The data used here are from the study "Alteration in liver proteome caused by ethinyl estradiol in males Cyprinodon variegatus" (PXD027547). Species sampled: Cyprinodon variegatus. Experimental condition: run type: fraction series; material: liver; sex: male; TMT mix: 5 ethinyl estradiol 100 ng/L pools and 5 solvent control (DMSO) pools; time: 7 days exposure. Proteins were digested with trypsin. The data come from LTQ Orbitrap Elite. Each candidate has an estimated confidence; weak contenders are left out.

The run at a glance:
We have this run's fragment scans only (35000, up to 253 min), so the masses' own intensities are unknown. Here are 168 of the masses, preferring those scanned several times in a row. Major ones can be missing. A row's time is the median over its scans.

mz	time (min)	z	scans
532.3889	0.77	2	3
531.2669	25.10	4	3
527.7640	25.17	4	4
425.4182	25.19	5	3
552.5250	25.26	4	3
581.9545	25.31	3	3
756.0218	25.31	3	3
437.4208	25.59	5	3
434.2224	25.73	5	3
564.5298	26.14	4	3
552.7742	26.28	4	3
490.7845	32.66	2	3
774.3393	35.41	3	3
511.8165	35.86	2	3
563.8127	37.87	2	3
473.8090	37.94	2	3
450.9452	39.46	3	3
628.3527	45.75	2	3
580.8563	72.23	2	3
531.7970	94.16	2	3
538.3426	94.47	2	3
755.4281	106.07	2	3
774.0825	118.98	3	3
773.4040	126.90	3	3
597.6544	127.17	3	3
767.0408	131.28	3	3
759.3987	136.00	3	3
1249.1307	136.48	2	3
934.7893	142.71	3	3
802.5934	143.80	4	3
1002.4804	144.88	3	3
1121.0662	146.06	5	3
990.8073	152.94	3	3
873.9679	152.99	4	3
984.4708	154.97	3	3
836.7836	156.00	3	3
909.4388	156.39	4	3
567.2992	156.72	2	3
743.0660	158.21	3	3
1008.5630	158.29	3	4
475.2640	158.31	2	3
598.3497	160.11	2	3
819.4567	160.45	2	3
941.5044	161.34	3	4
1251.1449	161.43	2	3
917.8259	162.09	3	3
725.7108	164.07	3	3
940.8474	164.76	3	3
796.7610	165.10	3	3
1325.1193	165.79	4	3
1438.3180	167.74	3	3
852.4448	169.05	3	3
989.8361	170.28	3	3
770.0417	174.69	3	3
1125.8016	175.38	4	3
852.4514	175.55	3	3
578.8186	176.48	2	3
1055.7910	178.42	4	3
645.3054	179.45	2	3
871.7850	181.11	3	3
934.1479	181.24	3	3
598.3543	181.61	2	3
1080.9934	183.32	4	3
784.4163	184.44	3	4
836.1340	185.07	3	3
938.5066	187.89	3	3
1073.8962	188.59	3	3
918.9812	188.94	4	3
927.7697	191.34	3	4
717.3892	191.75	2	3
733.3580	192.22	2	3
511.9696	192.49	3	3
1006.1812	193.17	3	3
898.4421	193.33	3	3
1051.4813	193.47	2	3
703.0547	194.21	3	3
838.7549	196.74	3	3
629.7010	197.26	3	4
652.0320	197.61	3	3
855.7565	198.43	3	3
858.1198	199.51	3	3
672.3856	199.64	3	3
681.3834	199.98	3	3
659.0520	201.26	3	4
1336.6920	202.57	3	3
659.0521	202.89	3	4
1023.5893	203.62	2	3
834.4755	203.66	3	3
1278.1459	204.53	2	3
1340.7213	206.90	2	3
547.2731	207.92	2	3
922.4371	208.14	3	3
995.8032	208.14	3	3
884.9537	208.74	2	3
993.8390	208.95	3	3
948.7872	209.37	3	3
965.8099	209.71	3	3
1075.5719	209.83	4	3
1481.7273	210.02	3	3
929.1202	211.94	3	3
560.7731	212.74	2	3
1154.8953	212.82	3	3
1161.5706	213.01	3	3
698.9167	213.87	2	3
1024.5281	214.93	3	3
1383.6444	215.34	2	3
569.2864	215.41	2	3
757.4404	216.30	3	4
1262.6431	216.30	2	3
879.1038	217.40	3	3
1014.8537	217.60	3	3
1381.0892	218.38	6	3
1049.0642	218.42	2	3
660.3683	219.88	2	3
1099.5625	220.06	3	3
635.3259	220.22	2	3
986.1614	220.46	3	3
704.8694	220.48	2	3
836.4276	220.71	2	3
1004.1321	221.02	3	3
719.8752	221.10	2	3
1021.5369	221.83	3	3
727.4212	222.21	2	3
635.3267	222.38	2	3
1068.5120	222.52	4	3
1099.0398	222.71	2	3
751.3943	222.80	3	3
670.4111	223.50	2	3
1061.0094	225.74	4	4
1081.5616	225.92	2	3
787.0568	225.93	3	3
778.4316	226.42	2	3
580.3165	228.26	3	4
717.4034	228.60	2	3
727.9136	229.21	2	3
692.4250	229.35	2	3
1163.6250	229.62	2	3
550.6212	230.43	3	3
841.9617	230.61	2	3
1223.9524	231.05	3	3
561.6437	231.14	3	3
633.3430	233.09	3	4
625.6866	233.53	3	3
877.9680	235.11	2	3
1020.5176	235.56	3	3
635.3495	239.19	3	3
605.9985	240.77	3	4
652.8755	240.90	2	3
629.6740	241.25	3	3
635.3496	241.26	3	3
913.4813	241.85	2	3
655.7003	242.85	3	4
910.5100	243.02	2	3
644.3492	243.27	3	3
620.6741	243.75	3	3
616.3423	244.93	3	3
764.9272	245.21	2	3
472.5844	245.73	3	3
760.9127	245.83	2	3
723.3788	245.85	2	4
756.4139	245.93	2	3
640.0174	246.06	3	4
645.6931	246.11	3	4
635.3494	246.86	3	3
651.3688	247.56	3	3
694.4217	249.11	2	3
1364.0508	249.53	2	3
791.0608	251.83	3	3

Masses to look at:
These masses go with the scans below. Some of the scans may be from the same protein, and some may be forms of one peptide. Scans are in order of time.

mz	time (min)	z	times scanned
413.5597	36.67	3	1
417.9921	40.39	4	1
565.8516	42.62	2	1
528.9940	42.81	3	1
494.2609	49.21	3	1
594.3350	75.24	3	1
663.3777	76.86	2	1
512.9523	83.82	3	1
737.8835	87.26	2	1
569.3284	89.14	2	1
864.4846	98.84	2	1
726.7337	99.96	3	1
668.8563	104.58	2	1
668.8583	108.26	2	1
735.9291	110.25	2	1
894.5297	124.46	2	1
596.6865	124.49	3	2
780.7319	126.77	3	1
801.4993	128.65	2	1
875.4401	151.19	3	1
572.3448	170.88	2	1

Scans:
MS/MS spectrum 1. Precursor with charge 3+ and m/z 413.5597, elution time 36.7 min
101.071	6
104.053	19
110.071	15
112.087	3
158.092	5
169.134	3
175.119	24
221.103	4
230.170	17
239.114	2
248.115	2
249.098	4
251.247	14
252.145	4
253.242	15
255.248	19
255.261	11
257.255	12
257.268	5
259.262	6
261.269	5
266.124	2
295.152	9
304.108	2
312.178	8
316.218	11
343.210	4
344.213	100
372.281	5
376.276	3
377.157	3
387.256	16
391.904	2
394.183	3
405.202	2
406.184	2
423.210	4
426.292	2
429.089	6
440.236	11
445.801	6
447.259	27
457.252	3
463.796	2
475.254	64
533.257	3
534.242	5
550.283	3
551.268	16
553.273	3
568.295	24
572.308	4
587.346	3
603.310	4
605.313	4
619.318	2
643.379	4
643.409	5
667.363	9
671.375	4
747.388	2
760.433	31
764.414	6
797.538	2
Peak labels:
ion	m/z
b1	344.213
b2	475.254
a2	447.259
y1	175.119
y4	568.295
imm(M)	104.053
cleaved tag	230.170
y4-NH3	551.268
imm(H)	110.071
y3	440.236
a1	316.218
y2-NH3	295.152
y5	667.363
y2	312.178
imm(Q)	101.071
y6	764.414
y1-NH3	158.092
a4	643.379
y3-NH3	423.210
b4	671.375
b3	572.308
y4-H2O	550.283
int. QQH	394.183
imm(R-NH3)	112.087
int. QH	266.124
y6-NH3	747.388
Match: (+229.16)-NMPVQQHR
Match confidence: almost certain, 99%
From: Deaminated glutathione amidase (A0A3Q2CZY5)

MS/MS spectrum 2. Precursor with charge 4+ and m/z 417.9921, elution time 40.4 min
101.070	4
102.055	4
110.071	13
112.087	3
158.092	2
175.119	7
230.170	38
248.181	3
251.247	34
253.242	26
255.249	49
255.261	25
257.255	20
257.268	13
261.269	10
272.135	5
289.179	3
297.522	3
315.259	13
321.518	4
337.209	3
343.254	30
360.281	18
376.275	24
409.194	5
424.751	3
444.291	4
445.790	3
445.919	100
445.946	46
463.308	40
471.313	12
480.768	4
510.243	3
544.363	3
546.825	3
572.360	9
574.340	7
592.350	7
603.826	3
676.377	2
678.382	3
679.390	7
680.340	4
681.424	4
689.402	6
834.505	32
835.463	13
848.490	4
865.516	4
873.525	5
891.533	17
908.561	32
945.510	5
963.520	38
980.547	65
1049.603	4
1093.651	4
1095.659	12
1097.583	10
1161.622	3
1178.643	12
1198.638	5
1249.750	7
Peak labels:
ion	m/z
b6	980.547
y2	463.308
b6-NH3	963.520
cleaved tag	230.170
b1	343.254
y1	376.275
a1	315.259
imm(H)	110.071
b2	471.313
y7	1097.583
b3	572.360
y3-H2O	574.340
y3	592.350
y4	689.402
y8	1198.638
int. HRD	409.194
imm(E)	102.055
b5-NH3	848.490
b5	865.516
y6++	480.768
imm(Q)	101.070
b5-NH3++	424.751
b5+++	289.179
int. THRD	510.243
imm(R-NH3)	112.087
a3	544.363
b8++	603.826
Match: (+229.16)-LQTHRDPESK(+229.16)
Match confidence: almost certain, 99%
From: 5'-nucleotidase domain containing 2 (A0A3Q2DHY9)

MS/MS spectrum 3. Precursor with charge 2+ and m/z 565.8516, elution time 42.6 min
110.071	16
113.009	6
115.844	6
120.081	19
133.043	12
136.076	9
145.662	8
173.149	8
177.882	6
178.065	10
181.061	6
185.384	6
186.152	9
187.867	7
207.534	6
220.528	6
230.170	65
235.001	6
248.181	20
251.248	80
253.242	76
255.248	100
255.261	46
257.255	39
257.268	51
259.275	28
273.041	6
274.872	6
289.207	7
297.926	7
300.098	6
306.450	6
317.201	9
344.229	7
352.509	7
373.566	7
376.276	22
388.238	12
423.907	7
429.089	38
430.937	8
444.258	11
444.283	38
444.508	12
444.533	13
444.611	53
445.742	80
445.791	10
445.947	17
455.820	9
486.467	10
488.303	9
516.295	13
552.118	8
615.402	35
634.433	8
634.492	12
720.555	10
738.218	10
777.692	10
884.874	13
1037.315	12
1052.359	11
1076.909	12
Peak labels: -
Match: unknown

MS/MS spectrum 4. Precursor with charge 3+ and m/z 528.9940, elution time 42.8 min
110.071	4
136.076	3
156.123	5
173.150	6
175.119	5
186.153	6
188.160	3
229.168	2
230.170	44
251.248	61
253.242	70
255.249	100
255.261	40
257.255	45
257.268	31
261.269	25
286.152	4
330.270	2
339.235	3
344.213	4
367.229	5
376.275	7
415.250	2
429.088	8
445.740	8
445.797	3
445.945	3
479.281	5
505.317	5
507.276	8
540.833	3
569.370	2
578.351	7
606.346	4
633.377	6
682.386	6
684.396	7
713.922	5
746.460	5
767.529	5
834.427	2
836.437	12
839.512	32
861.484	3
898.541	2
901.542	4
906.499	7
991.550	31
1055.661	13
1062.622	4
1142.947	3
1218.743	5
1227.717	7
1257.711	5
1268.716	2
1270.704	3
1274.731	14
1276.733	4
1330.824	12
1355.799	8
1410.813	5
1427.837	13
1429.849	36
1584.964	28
Peak labels:
ion	m/z
cleaved tag	230.170
b3	839.512
precursor	1584.964
y1	376.275
y3	633.377
y4	746.460
b1	367.229
y2	505.317
y6	1218.743
imm(H)	110.071
y5	861.484
b5++	540.833
a1	339.235
Match: (+229.16)-HK(+229.16)DIQEK(+229.16)
Match confidence: highly likely, 90%
From: Cytochrome P450 2F5-like (A0A3Q2FQF3)

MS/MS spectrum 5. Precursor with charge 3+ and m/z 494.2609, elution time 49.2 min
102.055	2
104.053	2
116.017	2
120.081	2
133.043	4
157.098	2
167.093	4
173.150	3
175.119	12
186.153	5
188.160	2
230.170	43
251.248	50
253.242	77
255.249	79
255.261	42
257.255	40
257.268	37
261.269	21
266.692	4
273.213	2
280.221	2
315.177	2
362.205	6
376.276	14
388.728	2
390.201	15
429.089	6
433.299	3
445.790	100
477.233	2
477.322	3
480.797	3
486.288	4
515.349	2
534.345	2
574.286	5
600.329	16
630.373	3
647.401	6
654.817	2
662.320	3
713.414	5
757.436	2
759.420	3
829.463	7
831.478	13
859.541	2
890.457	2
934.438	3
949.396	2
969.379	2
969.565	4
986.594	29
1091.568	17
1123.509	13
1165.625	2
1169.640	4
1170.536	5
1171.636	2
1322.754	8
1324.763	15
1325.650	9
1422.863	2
Peak labels:
ion	m/z
cleaved tag	230.170
y7	1091.568
b1	390.201
y1	376.276
y3	647.401
a1	362.205
b3	574.286
imm(C(cam))	133.043
y2++	266.692
y4-NH3	759.420
y3-NH3	630.373
b6	949.396
imm(M)	104.053
y2-NH3	515.349
imm(E)	102.055
y4++	388.728
y5-NH3	890.457
Match: (+229.16)-C(+57.02)PSMEDRK(+229.16)
Match confidence: highly likely, 90%
From: Cytochrome P450 2F5-like (A0A3Q2FQF3)

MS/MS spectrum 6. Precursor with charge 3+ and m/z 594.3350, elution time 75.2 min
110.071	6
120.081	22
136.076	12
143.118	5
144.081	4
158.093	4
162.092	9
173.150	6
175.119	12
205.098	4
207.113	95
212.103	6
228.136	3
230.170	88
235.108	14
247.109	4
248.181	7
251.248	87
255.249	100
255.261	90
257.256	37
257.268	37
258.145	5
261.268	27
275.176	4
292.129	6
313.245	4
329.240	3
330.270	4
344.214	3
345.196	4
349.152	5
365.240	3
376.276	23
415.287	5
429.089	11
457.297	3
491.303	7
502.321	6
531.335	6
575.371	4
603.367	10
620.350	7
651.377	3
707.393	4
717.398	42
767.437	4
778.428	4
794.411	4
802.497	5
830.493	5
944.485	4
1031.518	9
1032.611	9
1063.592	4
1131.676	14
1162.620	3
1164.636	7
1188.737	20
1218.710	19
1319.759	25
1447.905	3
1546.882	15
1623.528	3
Peak labels:
ion	m/z
a2	207.113
cleaved tag	230.170
y4	717.398
y8	1319.759
y1	376.276
imm(F)	120.081
y7	1218.710
y11	1546.882
y6	1131.676
b2	235.108
int. TSGK(+229.16)	603.367
y2	491.303
y3	620.350
int. SGK(+229.16)	502.321
b3	292.129
b4	349.152
int. GGI	228.136
y8-H2O++	651.377
Match: SFGGITSGK(+229.16)PEDK(+229.16)
Match confidence: almost certain, 99%
From: Acyl-CoA dehydrogenase family, member 9 (A0A3Q2FE25)

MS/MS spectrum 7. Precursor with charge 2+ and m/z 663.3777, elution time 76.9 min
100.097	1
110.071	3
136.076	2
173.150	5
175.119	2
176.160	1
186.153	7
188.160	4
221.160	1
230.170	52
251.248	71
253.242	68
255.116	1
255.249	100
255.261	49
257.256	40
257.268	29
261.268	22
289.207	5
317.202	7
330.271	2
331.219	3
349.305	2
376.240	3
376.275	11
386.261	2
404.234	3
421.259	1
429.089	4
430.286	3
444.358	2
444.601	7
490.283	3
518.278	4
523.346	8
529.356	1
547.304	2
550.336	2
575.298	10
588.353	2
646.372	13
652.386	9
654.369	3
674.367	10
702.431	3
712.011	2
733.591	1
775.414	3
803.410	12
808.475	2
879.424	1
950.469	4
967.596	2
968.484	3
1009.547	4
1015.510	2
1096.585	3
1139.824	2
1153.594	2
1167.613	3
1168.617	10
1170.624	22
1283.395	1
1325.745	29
Peak labels:
ion	m/z
cleaved tag	230.170
precursor	1325.745
a5	646.372
b6	803.410
y1	376.275
b5	674.367
b4	575.298
y3	652.386
y2	523.346
b1	317.202
a1	289.207
b3	518.278
y7	1009.547
a6	775.414
a3	490.283
b2	404.234
precursor-H2O++	654.369
a2	376.240
y5	808.475
a4	547.304
Match: (+229.16)-SSNGVEFK(+229.16)
Match confidence: highly likely, 90%
From: Non-selective voltage-gated ion channel VDAC2 (A0A3Q2G6M1)

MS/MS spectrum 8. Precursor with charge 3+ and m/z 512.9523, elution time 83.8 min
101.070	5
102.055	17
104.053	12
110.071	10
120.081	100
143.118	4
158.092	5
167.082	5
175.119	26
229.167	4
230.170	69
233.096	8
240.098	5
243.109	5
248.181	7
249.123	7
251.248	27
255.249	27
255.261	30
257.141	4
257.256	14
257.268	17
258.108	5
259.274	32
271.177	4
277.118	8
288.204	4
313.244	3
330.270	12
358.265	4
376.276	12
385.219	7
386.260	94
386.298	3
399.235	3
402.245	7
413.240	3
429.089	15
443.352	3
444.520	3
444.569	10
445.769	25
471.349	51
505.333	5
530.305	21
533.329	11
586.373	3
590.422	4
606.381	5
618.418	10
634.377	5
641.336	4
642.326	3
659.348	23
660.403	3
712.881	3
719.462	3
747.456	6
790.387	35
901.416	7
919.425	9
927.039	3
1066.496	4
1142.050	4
Peak labels:
ion	m/z
imm(F)	120.081
cleaved tag	230.170
b2	471.349
y6	790.387
y1	175.119
y5	659.348
y4	530.305
imm(E)	102.055
imm(M)	104.053
b3	618.418
y7	919.425
y7-H2O	901.416
y3	402.245
y3-NH3	385.219
b4	747.456
y1-NH3	158.092
imm(Q)	101.070
int. K(+229.16)FE	634.377
a3	590.422
y5-H2O	641.336
y8	1066.496
y2	288.204
y2-NH3	271.177
y4-NH3++	257.141
a2	443.352
y5-NH3	642.326
a4	719.462
Match: IK(+229.16)FEMEQNLR
Match confidence: almost certain, 99%
From: Keratin, type I cytoskeletal 9 (KRT9, P35527, Homo sapiens) (or a close relative), a common contaminant

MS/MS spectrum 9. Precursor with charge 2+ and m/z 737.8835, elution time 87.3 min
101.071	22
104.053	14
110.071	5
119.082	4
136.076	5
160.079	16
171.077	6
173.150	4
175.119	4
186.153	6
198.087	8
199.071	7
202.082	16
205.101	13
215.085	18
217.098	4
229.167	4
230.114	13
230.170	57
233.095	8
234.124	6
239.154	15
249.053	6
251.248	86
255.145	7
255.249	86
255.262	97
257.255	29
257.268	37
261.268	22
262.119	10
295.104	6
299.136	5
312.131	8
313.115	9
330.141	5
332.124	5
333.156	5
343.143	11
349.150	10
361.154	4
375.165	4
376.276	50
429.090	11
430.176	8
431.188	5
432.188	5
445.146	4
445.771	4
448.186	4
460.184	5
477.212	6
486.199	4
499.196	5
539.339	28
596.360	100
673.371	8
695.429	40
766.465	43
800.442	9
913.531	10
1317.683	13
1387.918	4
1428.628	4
Peak labels:
ion	m/z
y3	596.360
cleaved tag	230.170
y1	376.276
y5	766.465
y4	695.429
y2	539.339
imm(Q)	101.071
b2-H2O	215.085
imm(M)	104.053
a2	205.101
b3-H2O	343.143
y6	913.531
int. SNF	349.150
b4-H2O	430.176
b2	233.095
int. QSN-H2O	312.131
int. QSNF	477.212
int. QSN	330.141
a3	333.156
imm(Y)	136.076
int. TQSN	431.188
b3	361.154
b4	448.186
Match: MTQSNFAVGYK(+229.16)
Match confidence: almost certain, 99%
From: Non-selective voltage-gated ion channel VDAC2 (A0A3Q2G6M1)

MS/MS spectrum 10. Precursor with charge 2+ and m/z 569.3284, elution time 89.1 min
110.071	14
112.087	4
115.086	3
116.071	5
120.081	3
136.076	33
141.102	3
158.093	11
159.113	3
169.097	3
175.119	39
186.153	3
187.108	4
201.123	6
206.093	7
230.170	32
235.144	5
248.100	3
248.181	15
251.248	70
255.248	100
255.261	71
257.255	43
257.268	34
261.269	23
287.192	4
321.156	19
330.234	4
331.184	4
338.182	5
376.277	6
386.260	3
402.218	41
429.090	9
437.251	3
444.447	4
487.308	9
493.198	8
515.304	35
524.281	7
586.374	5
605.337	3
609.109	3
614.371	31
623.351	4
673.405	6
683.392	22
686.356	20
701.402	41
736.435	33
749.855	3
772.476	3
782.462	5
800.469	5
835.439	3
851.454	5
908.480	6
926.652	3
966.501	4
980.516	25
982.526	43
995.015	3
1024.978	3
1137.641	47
Peak labels:
ion	m/z
precursor	1137.641
b5	701.402
b2	402.218
y1	175.119
b3	515.304
y6	736.435
imm(Y)	136.076
cleaved tag	230.170
b4	614.371
b5-H2O	683.392
y2-NH3	321.156
y1-NH3	158.093
a3	487.308
y4	524.281
a5	673.405
y7	851.454
a4	586.374
y2	338.182
b6-H2O	782.462
b6	800.469
y5	623.351
b1	287.192
imm(R-NH3)	112.087
y3	437.251
a6	772.476
y5-H2O	605.337
Match: (+229.16)-GDIVSVYR
Match confidence: almost certain, 99%
From: Deaminated glutathione amidase (A0A3Q2CZY5)

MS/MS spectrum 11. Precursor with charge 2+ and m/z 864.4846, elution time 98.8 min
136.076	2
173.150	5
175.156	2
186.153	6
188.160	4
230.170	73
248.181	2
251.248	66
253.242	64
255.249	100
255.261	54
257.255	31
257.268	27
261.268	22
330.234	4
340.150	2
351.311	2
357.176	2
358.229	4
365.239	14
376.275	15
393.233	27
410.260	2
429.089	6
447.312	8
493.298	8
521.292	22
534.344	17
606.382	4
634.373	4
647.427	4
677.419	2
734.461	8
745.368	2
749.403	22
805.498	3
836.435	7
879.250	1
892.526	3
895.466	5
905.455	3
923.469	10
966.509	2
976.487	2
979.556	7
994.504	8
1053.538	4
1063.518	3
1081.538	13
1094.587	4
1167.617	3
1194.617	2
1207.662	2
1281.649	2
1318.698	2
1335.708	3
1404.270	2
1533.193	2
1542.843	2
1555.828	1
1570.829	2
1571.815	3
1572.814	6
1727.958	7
Peak labels:
ion	m/z
cleaved tag	230.170
b1	393.233
b2	521.292
b4	749.403
y3	534.344
y1	376.275
a1	365.239
b8	1081.538
b6	923.469
b7	994.504
a2	493.298
y5	734.461
y2	447.312
precursor	1727.958
y8	979.556
b5	836.435
a6	895.466
y9	1094.587
a3	606.382
y4	647.427
b3	634.373
a8	1053.538
b8-H2O	1063.518
b6-H2O	905.455
y6	805.498
y7	892.526
b9	1194.617
imm(Y)	136.076
b10	1281.649
a7	966.509
int. QLD	357.176
y10	1207.662
b7-H2O	976.487
y11-NH3	1318.698
Match: (+229.16)-YQLDSSASISAK(+229.16)
Match confidence: almost certain, 99%
From: Non-selective voltage-gated ion channel VDAC2 (A0A3Q2G6M1)

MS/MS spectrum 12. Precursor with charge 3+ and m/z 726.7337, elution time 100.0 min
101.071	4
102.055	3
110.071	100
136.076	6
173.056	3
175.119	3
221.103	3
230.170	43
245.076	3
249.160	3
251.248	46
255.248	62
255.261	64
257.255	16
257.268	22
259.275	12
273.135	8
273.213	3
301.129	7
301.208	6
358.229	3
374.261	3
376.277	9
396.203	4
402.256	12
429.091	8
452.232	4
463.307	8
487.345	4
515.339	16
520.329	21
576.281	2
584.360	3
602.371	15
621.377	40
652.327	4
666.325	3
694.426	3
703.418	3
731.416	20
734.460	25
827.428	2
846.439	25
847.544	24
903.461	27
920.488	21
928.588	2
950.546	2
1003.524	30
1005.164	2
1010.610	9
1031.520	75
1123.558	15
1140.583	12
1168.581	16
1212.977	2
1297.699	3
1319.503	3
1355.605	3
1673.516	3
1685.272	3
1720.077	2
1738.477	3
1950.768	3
Peak labels:
ion	m/z
imm(H)	110.071
b8	1031.520
cleaved tag	230.170
y4	621.377
a8	1003.524
b7	903.461
b6	846.439
y5	734.460
y6	847.544
y3	520.329
b5	731.416
b9	1168.581
b3	515.339
b4	602.371
a9	1140.583
b2	402.256
y7	1010.610
y1	376.277
y2	463.307
int. HY-CO	273.135
int. HY	301.129
b1	301.208
imm(Y)	136.076
a3	487.345
imm(Q)	101.071
a1	273.213
b10++	666.325
b4-H2O	584.360
a2	374.261
imm(E)	102.055
int. DG	173.056
a5	703.418
int. ED	245.076
b9-NH3++	576.281
Match: (+229.16)-ATLSEDGQHYLITGSK(+229.16)
Match confidence: almost certain, 99%
From: Acyl-CoA dehydrogenase family, member 9 (A0A3Q2FE25)

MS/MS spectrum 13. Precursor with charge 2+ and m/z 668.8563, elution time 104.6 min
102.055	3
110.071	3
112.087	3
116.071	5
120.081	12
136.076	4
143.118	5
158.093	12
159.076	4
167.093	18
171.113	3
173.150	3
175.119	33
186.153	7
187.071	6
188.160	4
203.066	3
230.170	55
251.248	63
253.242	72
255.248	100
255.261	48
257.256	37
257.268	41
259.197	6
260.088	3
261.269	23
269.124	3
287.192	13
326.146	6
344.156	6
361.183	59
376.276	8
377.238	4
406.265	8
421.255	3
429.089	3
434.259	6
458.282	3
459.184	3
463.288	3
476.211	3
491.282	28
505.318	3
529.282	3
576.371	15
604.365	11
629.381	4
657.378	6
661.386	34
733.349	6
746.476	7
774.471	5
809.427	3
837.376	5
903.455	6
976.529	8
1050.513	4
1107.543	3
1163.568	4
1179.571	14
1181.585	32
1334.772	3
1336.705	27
Peak labels:
ion	m/z
y3	361.183
cleaved tag	230.170
b5	661.386
y1	175.119
b3	491.282
precursor	1336.705
a4	576.371
b1	287.192
imm(F)	120.081
y1-NH3	158.093
b4	604.365
b8	976.529
a2	406.265
a6	746.476
b2	434.259
y9	903.455
y3-NH3	344.156
y7	733.349
a1	259.197
b6	774.471
y10	1050.513
imm(R-NH3)	112.087
int. SN(+0.98)G	260.088
imm(E)	102.055
a3	463.288
y4-NH3	459.184
y4	476.211
Match: (+229.16)-GFGIGISN(+0.98)GER
Match confidence: almost certain, 99%
From: Cytochrome P450 2F5-like (A0A3Q2FQF3)

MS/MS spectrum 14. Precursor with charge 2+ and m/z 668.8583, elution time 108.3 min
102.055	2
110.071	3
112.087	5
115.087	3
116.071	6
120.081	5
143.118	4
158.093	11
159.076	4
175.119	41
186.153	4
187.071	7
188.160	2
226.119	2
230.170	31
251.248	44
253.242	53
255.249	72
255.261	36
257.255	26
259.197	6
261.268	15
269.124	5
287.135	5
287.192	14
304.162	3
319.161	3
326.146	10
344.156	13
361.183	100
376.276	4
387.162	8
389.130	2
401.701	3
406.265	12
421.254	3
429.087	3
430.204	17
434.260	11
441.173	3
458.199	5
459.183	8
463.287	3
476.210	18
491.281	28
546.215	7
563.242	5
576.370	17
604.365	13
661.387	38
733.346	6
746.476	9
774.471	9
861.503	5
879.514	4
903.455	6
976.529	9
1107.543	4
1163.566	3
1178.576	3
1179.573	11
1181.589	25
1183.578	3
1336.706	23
Same precursor as scan 13, but 4 min later. Shared peaks include scan 13's b5, b6, b8, y1, y3, y4, y7 and y9.
Peak labels:
ion	m/z
y3	361.183
y1	175.119
b5	661.387
cleaved tag	230.170
b3	491.281
precursor	1336.706
y4	476.210
a4	576.370
b1	287.192
y3-NH3	344.156
b4	604.365
a2	406.265
y1-NH3	158.093
b2	434.260
b6	774.471
a6	746.476
b8	976.529
y4-NH3	459.183
y5-NH3	546.215
int. GE	187.071
y7	733.346
y9	903.455
a1	259.197
imm(F)	120.081
y4-H2O	458.199
y2-NH3	287.135
imm(R-NH3)	112.087
b7	861.503
y5	563.242
int. GE-CO	159.076
a3	463.287
y2	304.162
imm(E)	102.055
int. SN(+0.98)GE	389.130
Match: (+229.16)-GFGIGISN(+0.98)GER
Match confidence: almost certain, 99%
From: Cytochrome P450 2F5-like (A0A3Q2FQF3)

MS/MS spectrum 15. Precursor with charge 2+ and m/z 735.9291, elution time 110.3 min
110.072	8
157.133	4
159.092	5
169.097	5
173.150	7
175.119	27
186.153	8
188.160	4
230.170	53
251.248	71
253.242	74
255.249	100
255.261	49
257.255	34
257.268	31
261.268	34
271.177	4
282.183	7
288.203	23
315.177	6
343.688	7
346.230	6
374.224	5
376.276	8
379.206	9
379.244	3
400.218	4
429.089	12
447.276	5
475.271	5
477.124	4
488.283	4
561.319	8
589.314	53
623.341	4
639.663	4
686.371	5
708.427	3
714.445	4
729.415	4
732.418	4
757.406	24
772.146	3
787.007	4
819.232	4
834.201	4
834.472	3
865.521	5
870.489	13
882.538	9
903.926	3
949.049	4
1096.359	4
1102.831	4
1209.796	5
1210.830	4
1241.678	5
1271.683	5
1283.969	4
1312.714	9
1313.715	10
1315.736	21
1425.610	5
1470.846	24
Peak labels:
ion	m/z
b4	589.314
cleaved tag	230.170
y1	175.119
b6	757.406
precursor	1470.846
y2	288.203
b7	870.489
y8	882.538
a4	561.319
int. PAL	282.183
a2	346.230
b2	374.224
b5	686.371
b3	475.271
a3	447.276
y8-NH3	865.521
y4	488.283
y2-NH3	271.177
y6	714.445
a6	729.415
y3-NH3	400.218
Match: (+229.16)-GSTNPALLAELR
Match confidence: almost certain, 99%
From: Dystrobrevin (A0A3Q2G5K6)

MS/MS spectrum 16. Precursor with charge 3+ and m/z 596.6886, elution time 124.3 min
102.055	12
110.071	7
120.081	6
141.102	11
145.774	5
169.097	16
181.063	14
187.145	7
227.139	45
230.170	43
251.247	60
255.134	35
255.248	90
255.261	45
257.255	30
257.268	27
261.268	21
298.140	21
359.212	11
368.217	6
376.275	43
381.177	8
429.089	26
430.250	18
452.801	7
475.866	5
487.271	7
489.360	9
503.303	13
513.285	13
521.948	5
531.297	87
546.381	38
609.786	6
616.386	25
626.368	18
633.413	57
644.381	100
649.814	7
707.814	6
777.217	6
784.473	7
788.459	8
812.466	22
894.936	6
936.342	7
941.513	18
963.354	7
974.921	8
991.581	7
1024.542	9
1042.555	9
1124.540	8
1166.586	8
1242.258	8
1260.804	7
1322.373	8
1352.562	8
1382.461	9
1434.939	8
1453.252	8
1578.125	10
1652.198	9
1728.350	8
Peak labels:
ion	m/z
b4	644.381
b3	531.297
y4	633.413
cleaved tag	230.170
y1	376.275
y3	546.381
y4-NH3	616.386
b6	812.466
int. PAE	298.140
b4-H2O	626.368
b2	430.250
b7	941.513
int. PA	169.097
b3-H2O	513.285
a3	503.303
imm(E)	102.055
int. PA-CO	141.102
b1	359.212
y2	489.360
b8-H2O	1024.542
b8	1042.555
a6	784.473
Match: (+229.16)-EATIPAETLSGLK(+229.16)
Match confidence: almost certain, 99%
From: Acyl-CoA dehydrogenase family, member 9 (A0A3Q2FE25)

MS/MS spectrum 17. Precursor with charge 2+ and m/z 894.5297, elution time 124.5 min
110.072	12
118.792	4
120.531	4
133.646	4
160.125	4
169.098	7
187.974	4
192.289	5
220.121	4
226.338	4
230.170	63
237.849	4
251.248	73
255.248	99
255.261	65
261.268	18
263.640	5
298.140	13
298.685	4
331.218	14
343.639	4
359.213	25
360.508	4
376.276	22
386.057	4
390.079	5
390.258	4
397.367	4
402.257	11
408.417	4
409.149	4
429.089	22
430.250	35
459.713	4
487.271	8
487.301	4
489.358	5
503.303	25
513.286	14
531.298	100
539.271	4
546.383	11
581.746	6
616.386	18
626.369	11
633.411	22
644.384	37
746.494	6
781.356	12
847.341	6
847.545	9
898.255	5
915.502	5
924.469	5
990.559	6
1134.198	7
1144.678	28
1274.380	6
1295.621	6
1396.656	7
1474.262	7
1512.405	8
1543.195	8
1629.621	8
Same neutral mass as scan 16, at another charge and at about the same time. The peaks in common include scan 16's b1, b2, b3, b4, y1, y2, y3 and y4.
Peak labels:
ion	m/z
b3	531.298
cleaved tag	230.170
b4	644.384
b2	430.250
y9	1144.678
a3	503.303
b1	359.213
y4	633.411
y1	376.276
y4-NH3	616.386
b3-H2O	513.286
a1	331.218
int. PAE	298.140
a2	402.257
y3	546.383
b4-H2O	626.369
y6	847.545
int. PA	169.098
y5	746.494
y2	489.358
Match: (+229.16)-EATIPAETLSGLK(+229.16)
Match confidence: almost certain, 99%
From: Acyl-CoA dehydrogenase family, member 9 (A0A3Q2FE25)

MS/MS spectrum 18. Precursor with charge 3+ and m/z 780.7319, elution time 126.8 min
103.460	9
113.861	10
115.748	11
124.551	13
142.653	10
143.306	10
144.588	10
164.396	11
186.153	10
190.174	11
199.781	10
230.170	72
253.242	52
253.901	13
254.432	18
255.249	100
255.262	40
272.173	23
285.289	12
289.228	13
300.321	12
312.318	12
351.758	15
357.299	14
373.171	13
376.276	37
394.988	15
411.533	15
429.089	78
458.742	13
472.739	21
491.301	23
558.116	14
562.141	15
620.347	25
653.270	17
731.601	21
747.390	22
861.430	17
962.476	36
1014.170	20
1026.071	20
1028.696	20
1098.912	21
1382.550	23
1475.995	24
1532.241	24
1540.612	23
Peak labels:
ion	m/z
cleaved tag	230.170
y1	376.276
b6	962.476
y3	620.347
y2	491.301
b4	747.390
b5	861.430
Match: (+229.16)-WTTENTLGTEVC(+57.02)VEDK(+229.16)
Match confidence: highly likely, 90%
From: Non-selective voltage-gated ion channel VDAC2 (A0A3Q2G6M1)

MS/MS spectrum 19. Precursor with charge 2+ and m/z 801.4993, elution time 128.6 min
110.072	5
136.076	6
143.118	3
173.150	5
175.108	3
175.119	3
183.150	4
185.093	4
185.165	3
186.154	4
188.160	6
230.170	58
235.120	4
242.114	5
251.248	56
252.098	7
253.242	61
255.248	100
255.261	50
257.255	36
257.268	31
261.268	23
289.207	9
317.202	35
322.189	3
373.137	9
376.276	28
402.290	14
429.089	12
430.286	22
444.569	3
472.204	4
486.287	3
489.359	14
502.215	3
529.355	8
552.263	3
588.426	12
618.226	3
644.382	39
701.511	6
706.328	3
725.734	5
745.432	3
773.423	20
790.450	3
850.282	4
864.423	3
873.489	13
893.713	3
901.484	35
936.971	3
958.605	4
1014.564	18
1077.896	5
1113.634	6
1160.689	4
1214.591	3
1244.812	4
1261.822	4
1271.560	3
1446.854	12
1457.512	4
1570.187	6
Peak labels:
ion	m/z
cleaved tag	230.170
b4	644.382
b1	317.202
b6	901.484
y1	376.276
b2	430.286
b5	773.423
b7	1014.564
y2	489.359
a2	402.290
a6	873.489
y3	588.426
a1	289.207
int. DEQ	373.137
b3	529.355
y4	701.511
b8	1113.634
y6	958.605
int. VDEQ	472.204
a5	745.432
Match: (+229.16)-SIVDEQLVLK(+229.16)
Match confidence: almost certain, 99%
From: Acyl-CoA dehydrogenase family, member 9 (A0A3Q2FE25)

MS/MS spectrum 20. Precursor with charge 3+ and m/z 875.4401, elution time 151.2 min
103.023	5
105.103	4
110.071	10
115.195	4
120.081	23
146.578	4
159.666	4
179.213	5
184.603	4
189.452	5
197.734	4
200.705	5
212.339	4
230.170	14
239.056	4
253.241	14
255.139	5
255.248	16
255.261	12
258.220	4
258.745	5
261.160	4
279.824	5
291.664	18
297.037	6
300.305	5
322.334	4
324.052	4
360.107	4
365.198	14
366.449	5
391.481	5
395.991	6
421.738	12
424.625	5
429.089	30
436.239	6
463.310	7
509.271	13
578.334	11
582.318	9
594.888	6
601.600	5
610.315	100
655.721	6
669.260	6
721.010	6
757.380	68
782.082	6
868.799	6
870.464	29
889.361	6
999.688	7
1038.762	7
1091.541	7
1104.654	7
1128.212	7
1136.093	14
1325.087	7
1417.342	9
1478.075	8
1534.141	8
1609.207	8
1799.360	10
Peak labels:
ion	m/z
b4	610.315
b5	757.380
b6	870.464
imm(F)	120.081
cleaved tag	230.170
b7++	509.271
y3	578.334
imm(H)	110.071
a4	582.318
y2	463.310
Match: (+229.16)-AN(+0.98)GHFLFVASEDDLNWDSK(+229.16)
Match confidence: more likely than not, 70%
Close rivals: other (less likely, 30%)
From: BAAT/Acyl-CoA thioester hydrolase C-terminal domain-containing protein (A0A3Q2E071), if the peptide is right

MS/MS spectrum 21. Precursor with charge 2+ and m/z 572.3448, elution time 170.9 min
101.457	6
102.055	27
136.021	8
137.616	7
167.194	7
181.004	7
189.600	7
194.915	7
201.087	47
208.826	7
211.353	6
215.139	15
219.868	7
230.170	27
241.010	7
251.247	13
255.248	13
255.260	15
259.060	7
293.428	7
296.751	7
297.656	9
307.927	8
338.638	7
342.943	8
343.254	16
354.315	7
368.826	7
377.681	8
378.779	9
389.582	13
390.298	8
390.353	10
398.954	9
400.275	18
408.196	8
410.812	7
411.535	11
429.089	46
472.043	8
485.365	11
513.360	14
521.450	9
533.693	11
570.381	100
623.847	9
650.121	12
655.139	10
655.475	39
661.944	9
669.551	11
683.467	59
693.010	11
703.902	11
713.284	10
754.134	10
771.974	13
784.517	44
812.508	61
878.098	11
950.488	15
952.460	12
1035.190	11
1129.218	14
Peak labels:
ion	m/z
b4	570.381
b6	812.508
b5	683.467
y2-H2O	201.087
a6	784.517
a5	655.475
cleaved tag	230.170
imm(E)	102.055
b2	400.275
b1	343.254
b3	513.360
a3	485.365
Match: (+229.16)-LGLGLELEA
Match confidence: almost certain, 99%
From: Non-selective voltage-gated ion channel VDAC2 (A0A3Q2G6M1)

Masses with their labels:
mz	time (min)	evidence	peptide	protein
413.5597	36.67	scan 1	(+229.16)-NMPVQQHR	Deaminated glutathione amidase (A0A3Q2CZY5)
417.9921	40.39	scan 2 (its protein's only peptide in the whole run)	(+229.16)-LQTHRDPESK(+229.16)	5'-nucleotidase domain containing 2 (A0A3Q2DHY9) (rests on one peptide)
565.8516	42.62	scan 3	unlabelled	-
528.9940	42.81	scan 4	(+229.16)-HK(+229.16)DIQEK(+229.16)	Cytochrome P450 2F5-like (A0A3Q2FQF3)
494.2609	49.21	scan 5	(+229.16)-C(+57.02)PSMEDRK(+229.16)	Cytochrome P450 2F5-like (A0A3Q2FQF3)
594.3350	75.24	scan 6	SFGGITSGK(+229.16)PEDK(+229.16)	Acyl-CoA dehydrogenase family, member 9 (A0A3Q2FE25)
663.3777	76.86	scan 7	(+229.16)-SSNGVEFK(+229.16)	Non-selective voltage-gated ion channel VDAC2 (A0A3Q2G6M1)
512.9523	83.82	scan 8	IK(+229.16)FEMEQNLR	KRT9 of Homo sapiens (or a close relative), a contaminant
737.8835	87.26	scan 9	MTQSNFAVGYK(+229.16)	Non-selective voltage-gated ion channel VDAC2 (A0A3Q2G6M1)
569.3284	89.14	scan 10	(+229.16)-GDIVSVYR	Deaminated glutathione amidase (A0A3Q2CZY5)
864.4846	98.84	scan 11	(+229.16)-YQLDSSASISAK(+229.16)	Non-selective voltage-gated ion channel VDAC2 (A0A3Q2G6M1)
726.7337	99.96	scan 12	(+229.16)-ATLSEDGQHYLITGSK(+229.16)	Acyl-CoA dehydrogenase family, member 9 (A0A3Q2FE25)
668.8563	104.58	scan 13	(+229.16)-GFGIGISN(+0.98)GER	Cytochrome P450 2F5-like (A0A3Q2FQF3)
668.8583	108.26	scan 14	(+229.16)-GFGIGISN(+0.98)GER	Cytochrome P450 2F5-like (A0A3Q2FQF3)
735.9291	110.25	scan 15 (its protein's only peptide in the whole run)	(+229.16)-GSTNPALLAELR	Dystrobrevin (A0A3Q2G5K6) (rests on one peptide)
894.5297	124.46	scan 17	(+229.16)-EATIPAETLSGLK(+229.16)	Acyl-CoA dehydrogenase family, member 9 (A0A3Q2FE25)
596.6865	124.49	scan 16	(+229.16)-EATIPAETLSGLK(+229.16)	Acyl-CoA dehydrogenase family, member 9 (A0A3Q2FE25)
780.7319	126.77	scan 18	(+229.16)-WTTENTLGTEVC(+57.02)VEDK(+229.16)	Non-selective voltage-gated ion channel VDAC2 (A0A3Q2G6M1)
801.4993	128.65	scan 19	(+229.16)-SIVDEQLVLK(+229.16)	Acyl-CoA dehydrogenase family, member 9 (A0A3Q2FE25)
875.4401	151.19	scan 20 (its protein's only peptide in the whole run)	(+229.16)-AN(+0.98)GHFLFVASEDDLNWDSK(+229.16) (uncertain)	BAAT/Acyl-CoA thioester hydrolase C-terminal domain-containing protein (A0A3Q2E071), if the peptide is right (rests on one peptide)
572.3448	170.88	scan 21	(+229.16)-LGLGLELEA	Non-selective voltage-gated ion channel VDAC2 (A0A3Q2G6M1)

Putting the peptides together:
- Scans 1 and 10: 2 peptides of Deaminated glutathione amidase (A0A3Q2CZY5). These scans cover residues 136-143 and 292-299 of its 311 residues.
- Scans 4, 5, 13 and 14: 3 peptides of Cytochrome P450 2F5-like (A0A3Q2FQF3). These scans cover residues 109-119, 316-322 and 336-343 of its 490 residues.
- Scans 6, 12, 16, 17 and 19: 4 peptides of Acyl-CoA dehydrogenase family, member 9 (A0A3Q2FE25). These scans cover residues 100-112, 206-221, 259-271 and 531-540 of its 590 residues.
- Scans 7, 9, 11, 18 and 21: 5 peptides of Non-selective voltage-gated ion channel VDAC2 (A0A3Q2G6M1). These scans cover residues 35-42, 75-90, 164-174, 225-236 and 275-283 of its 283 residues.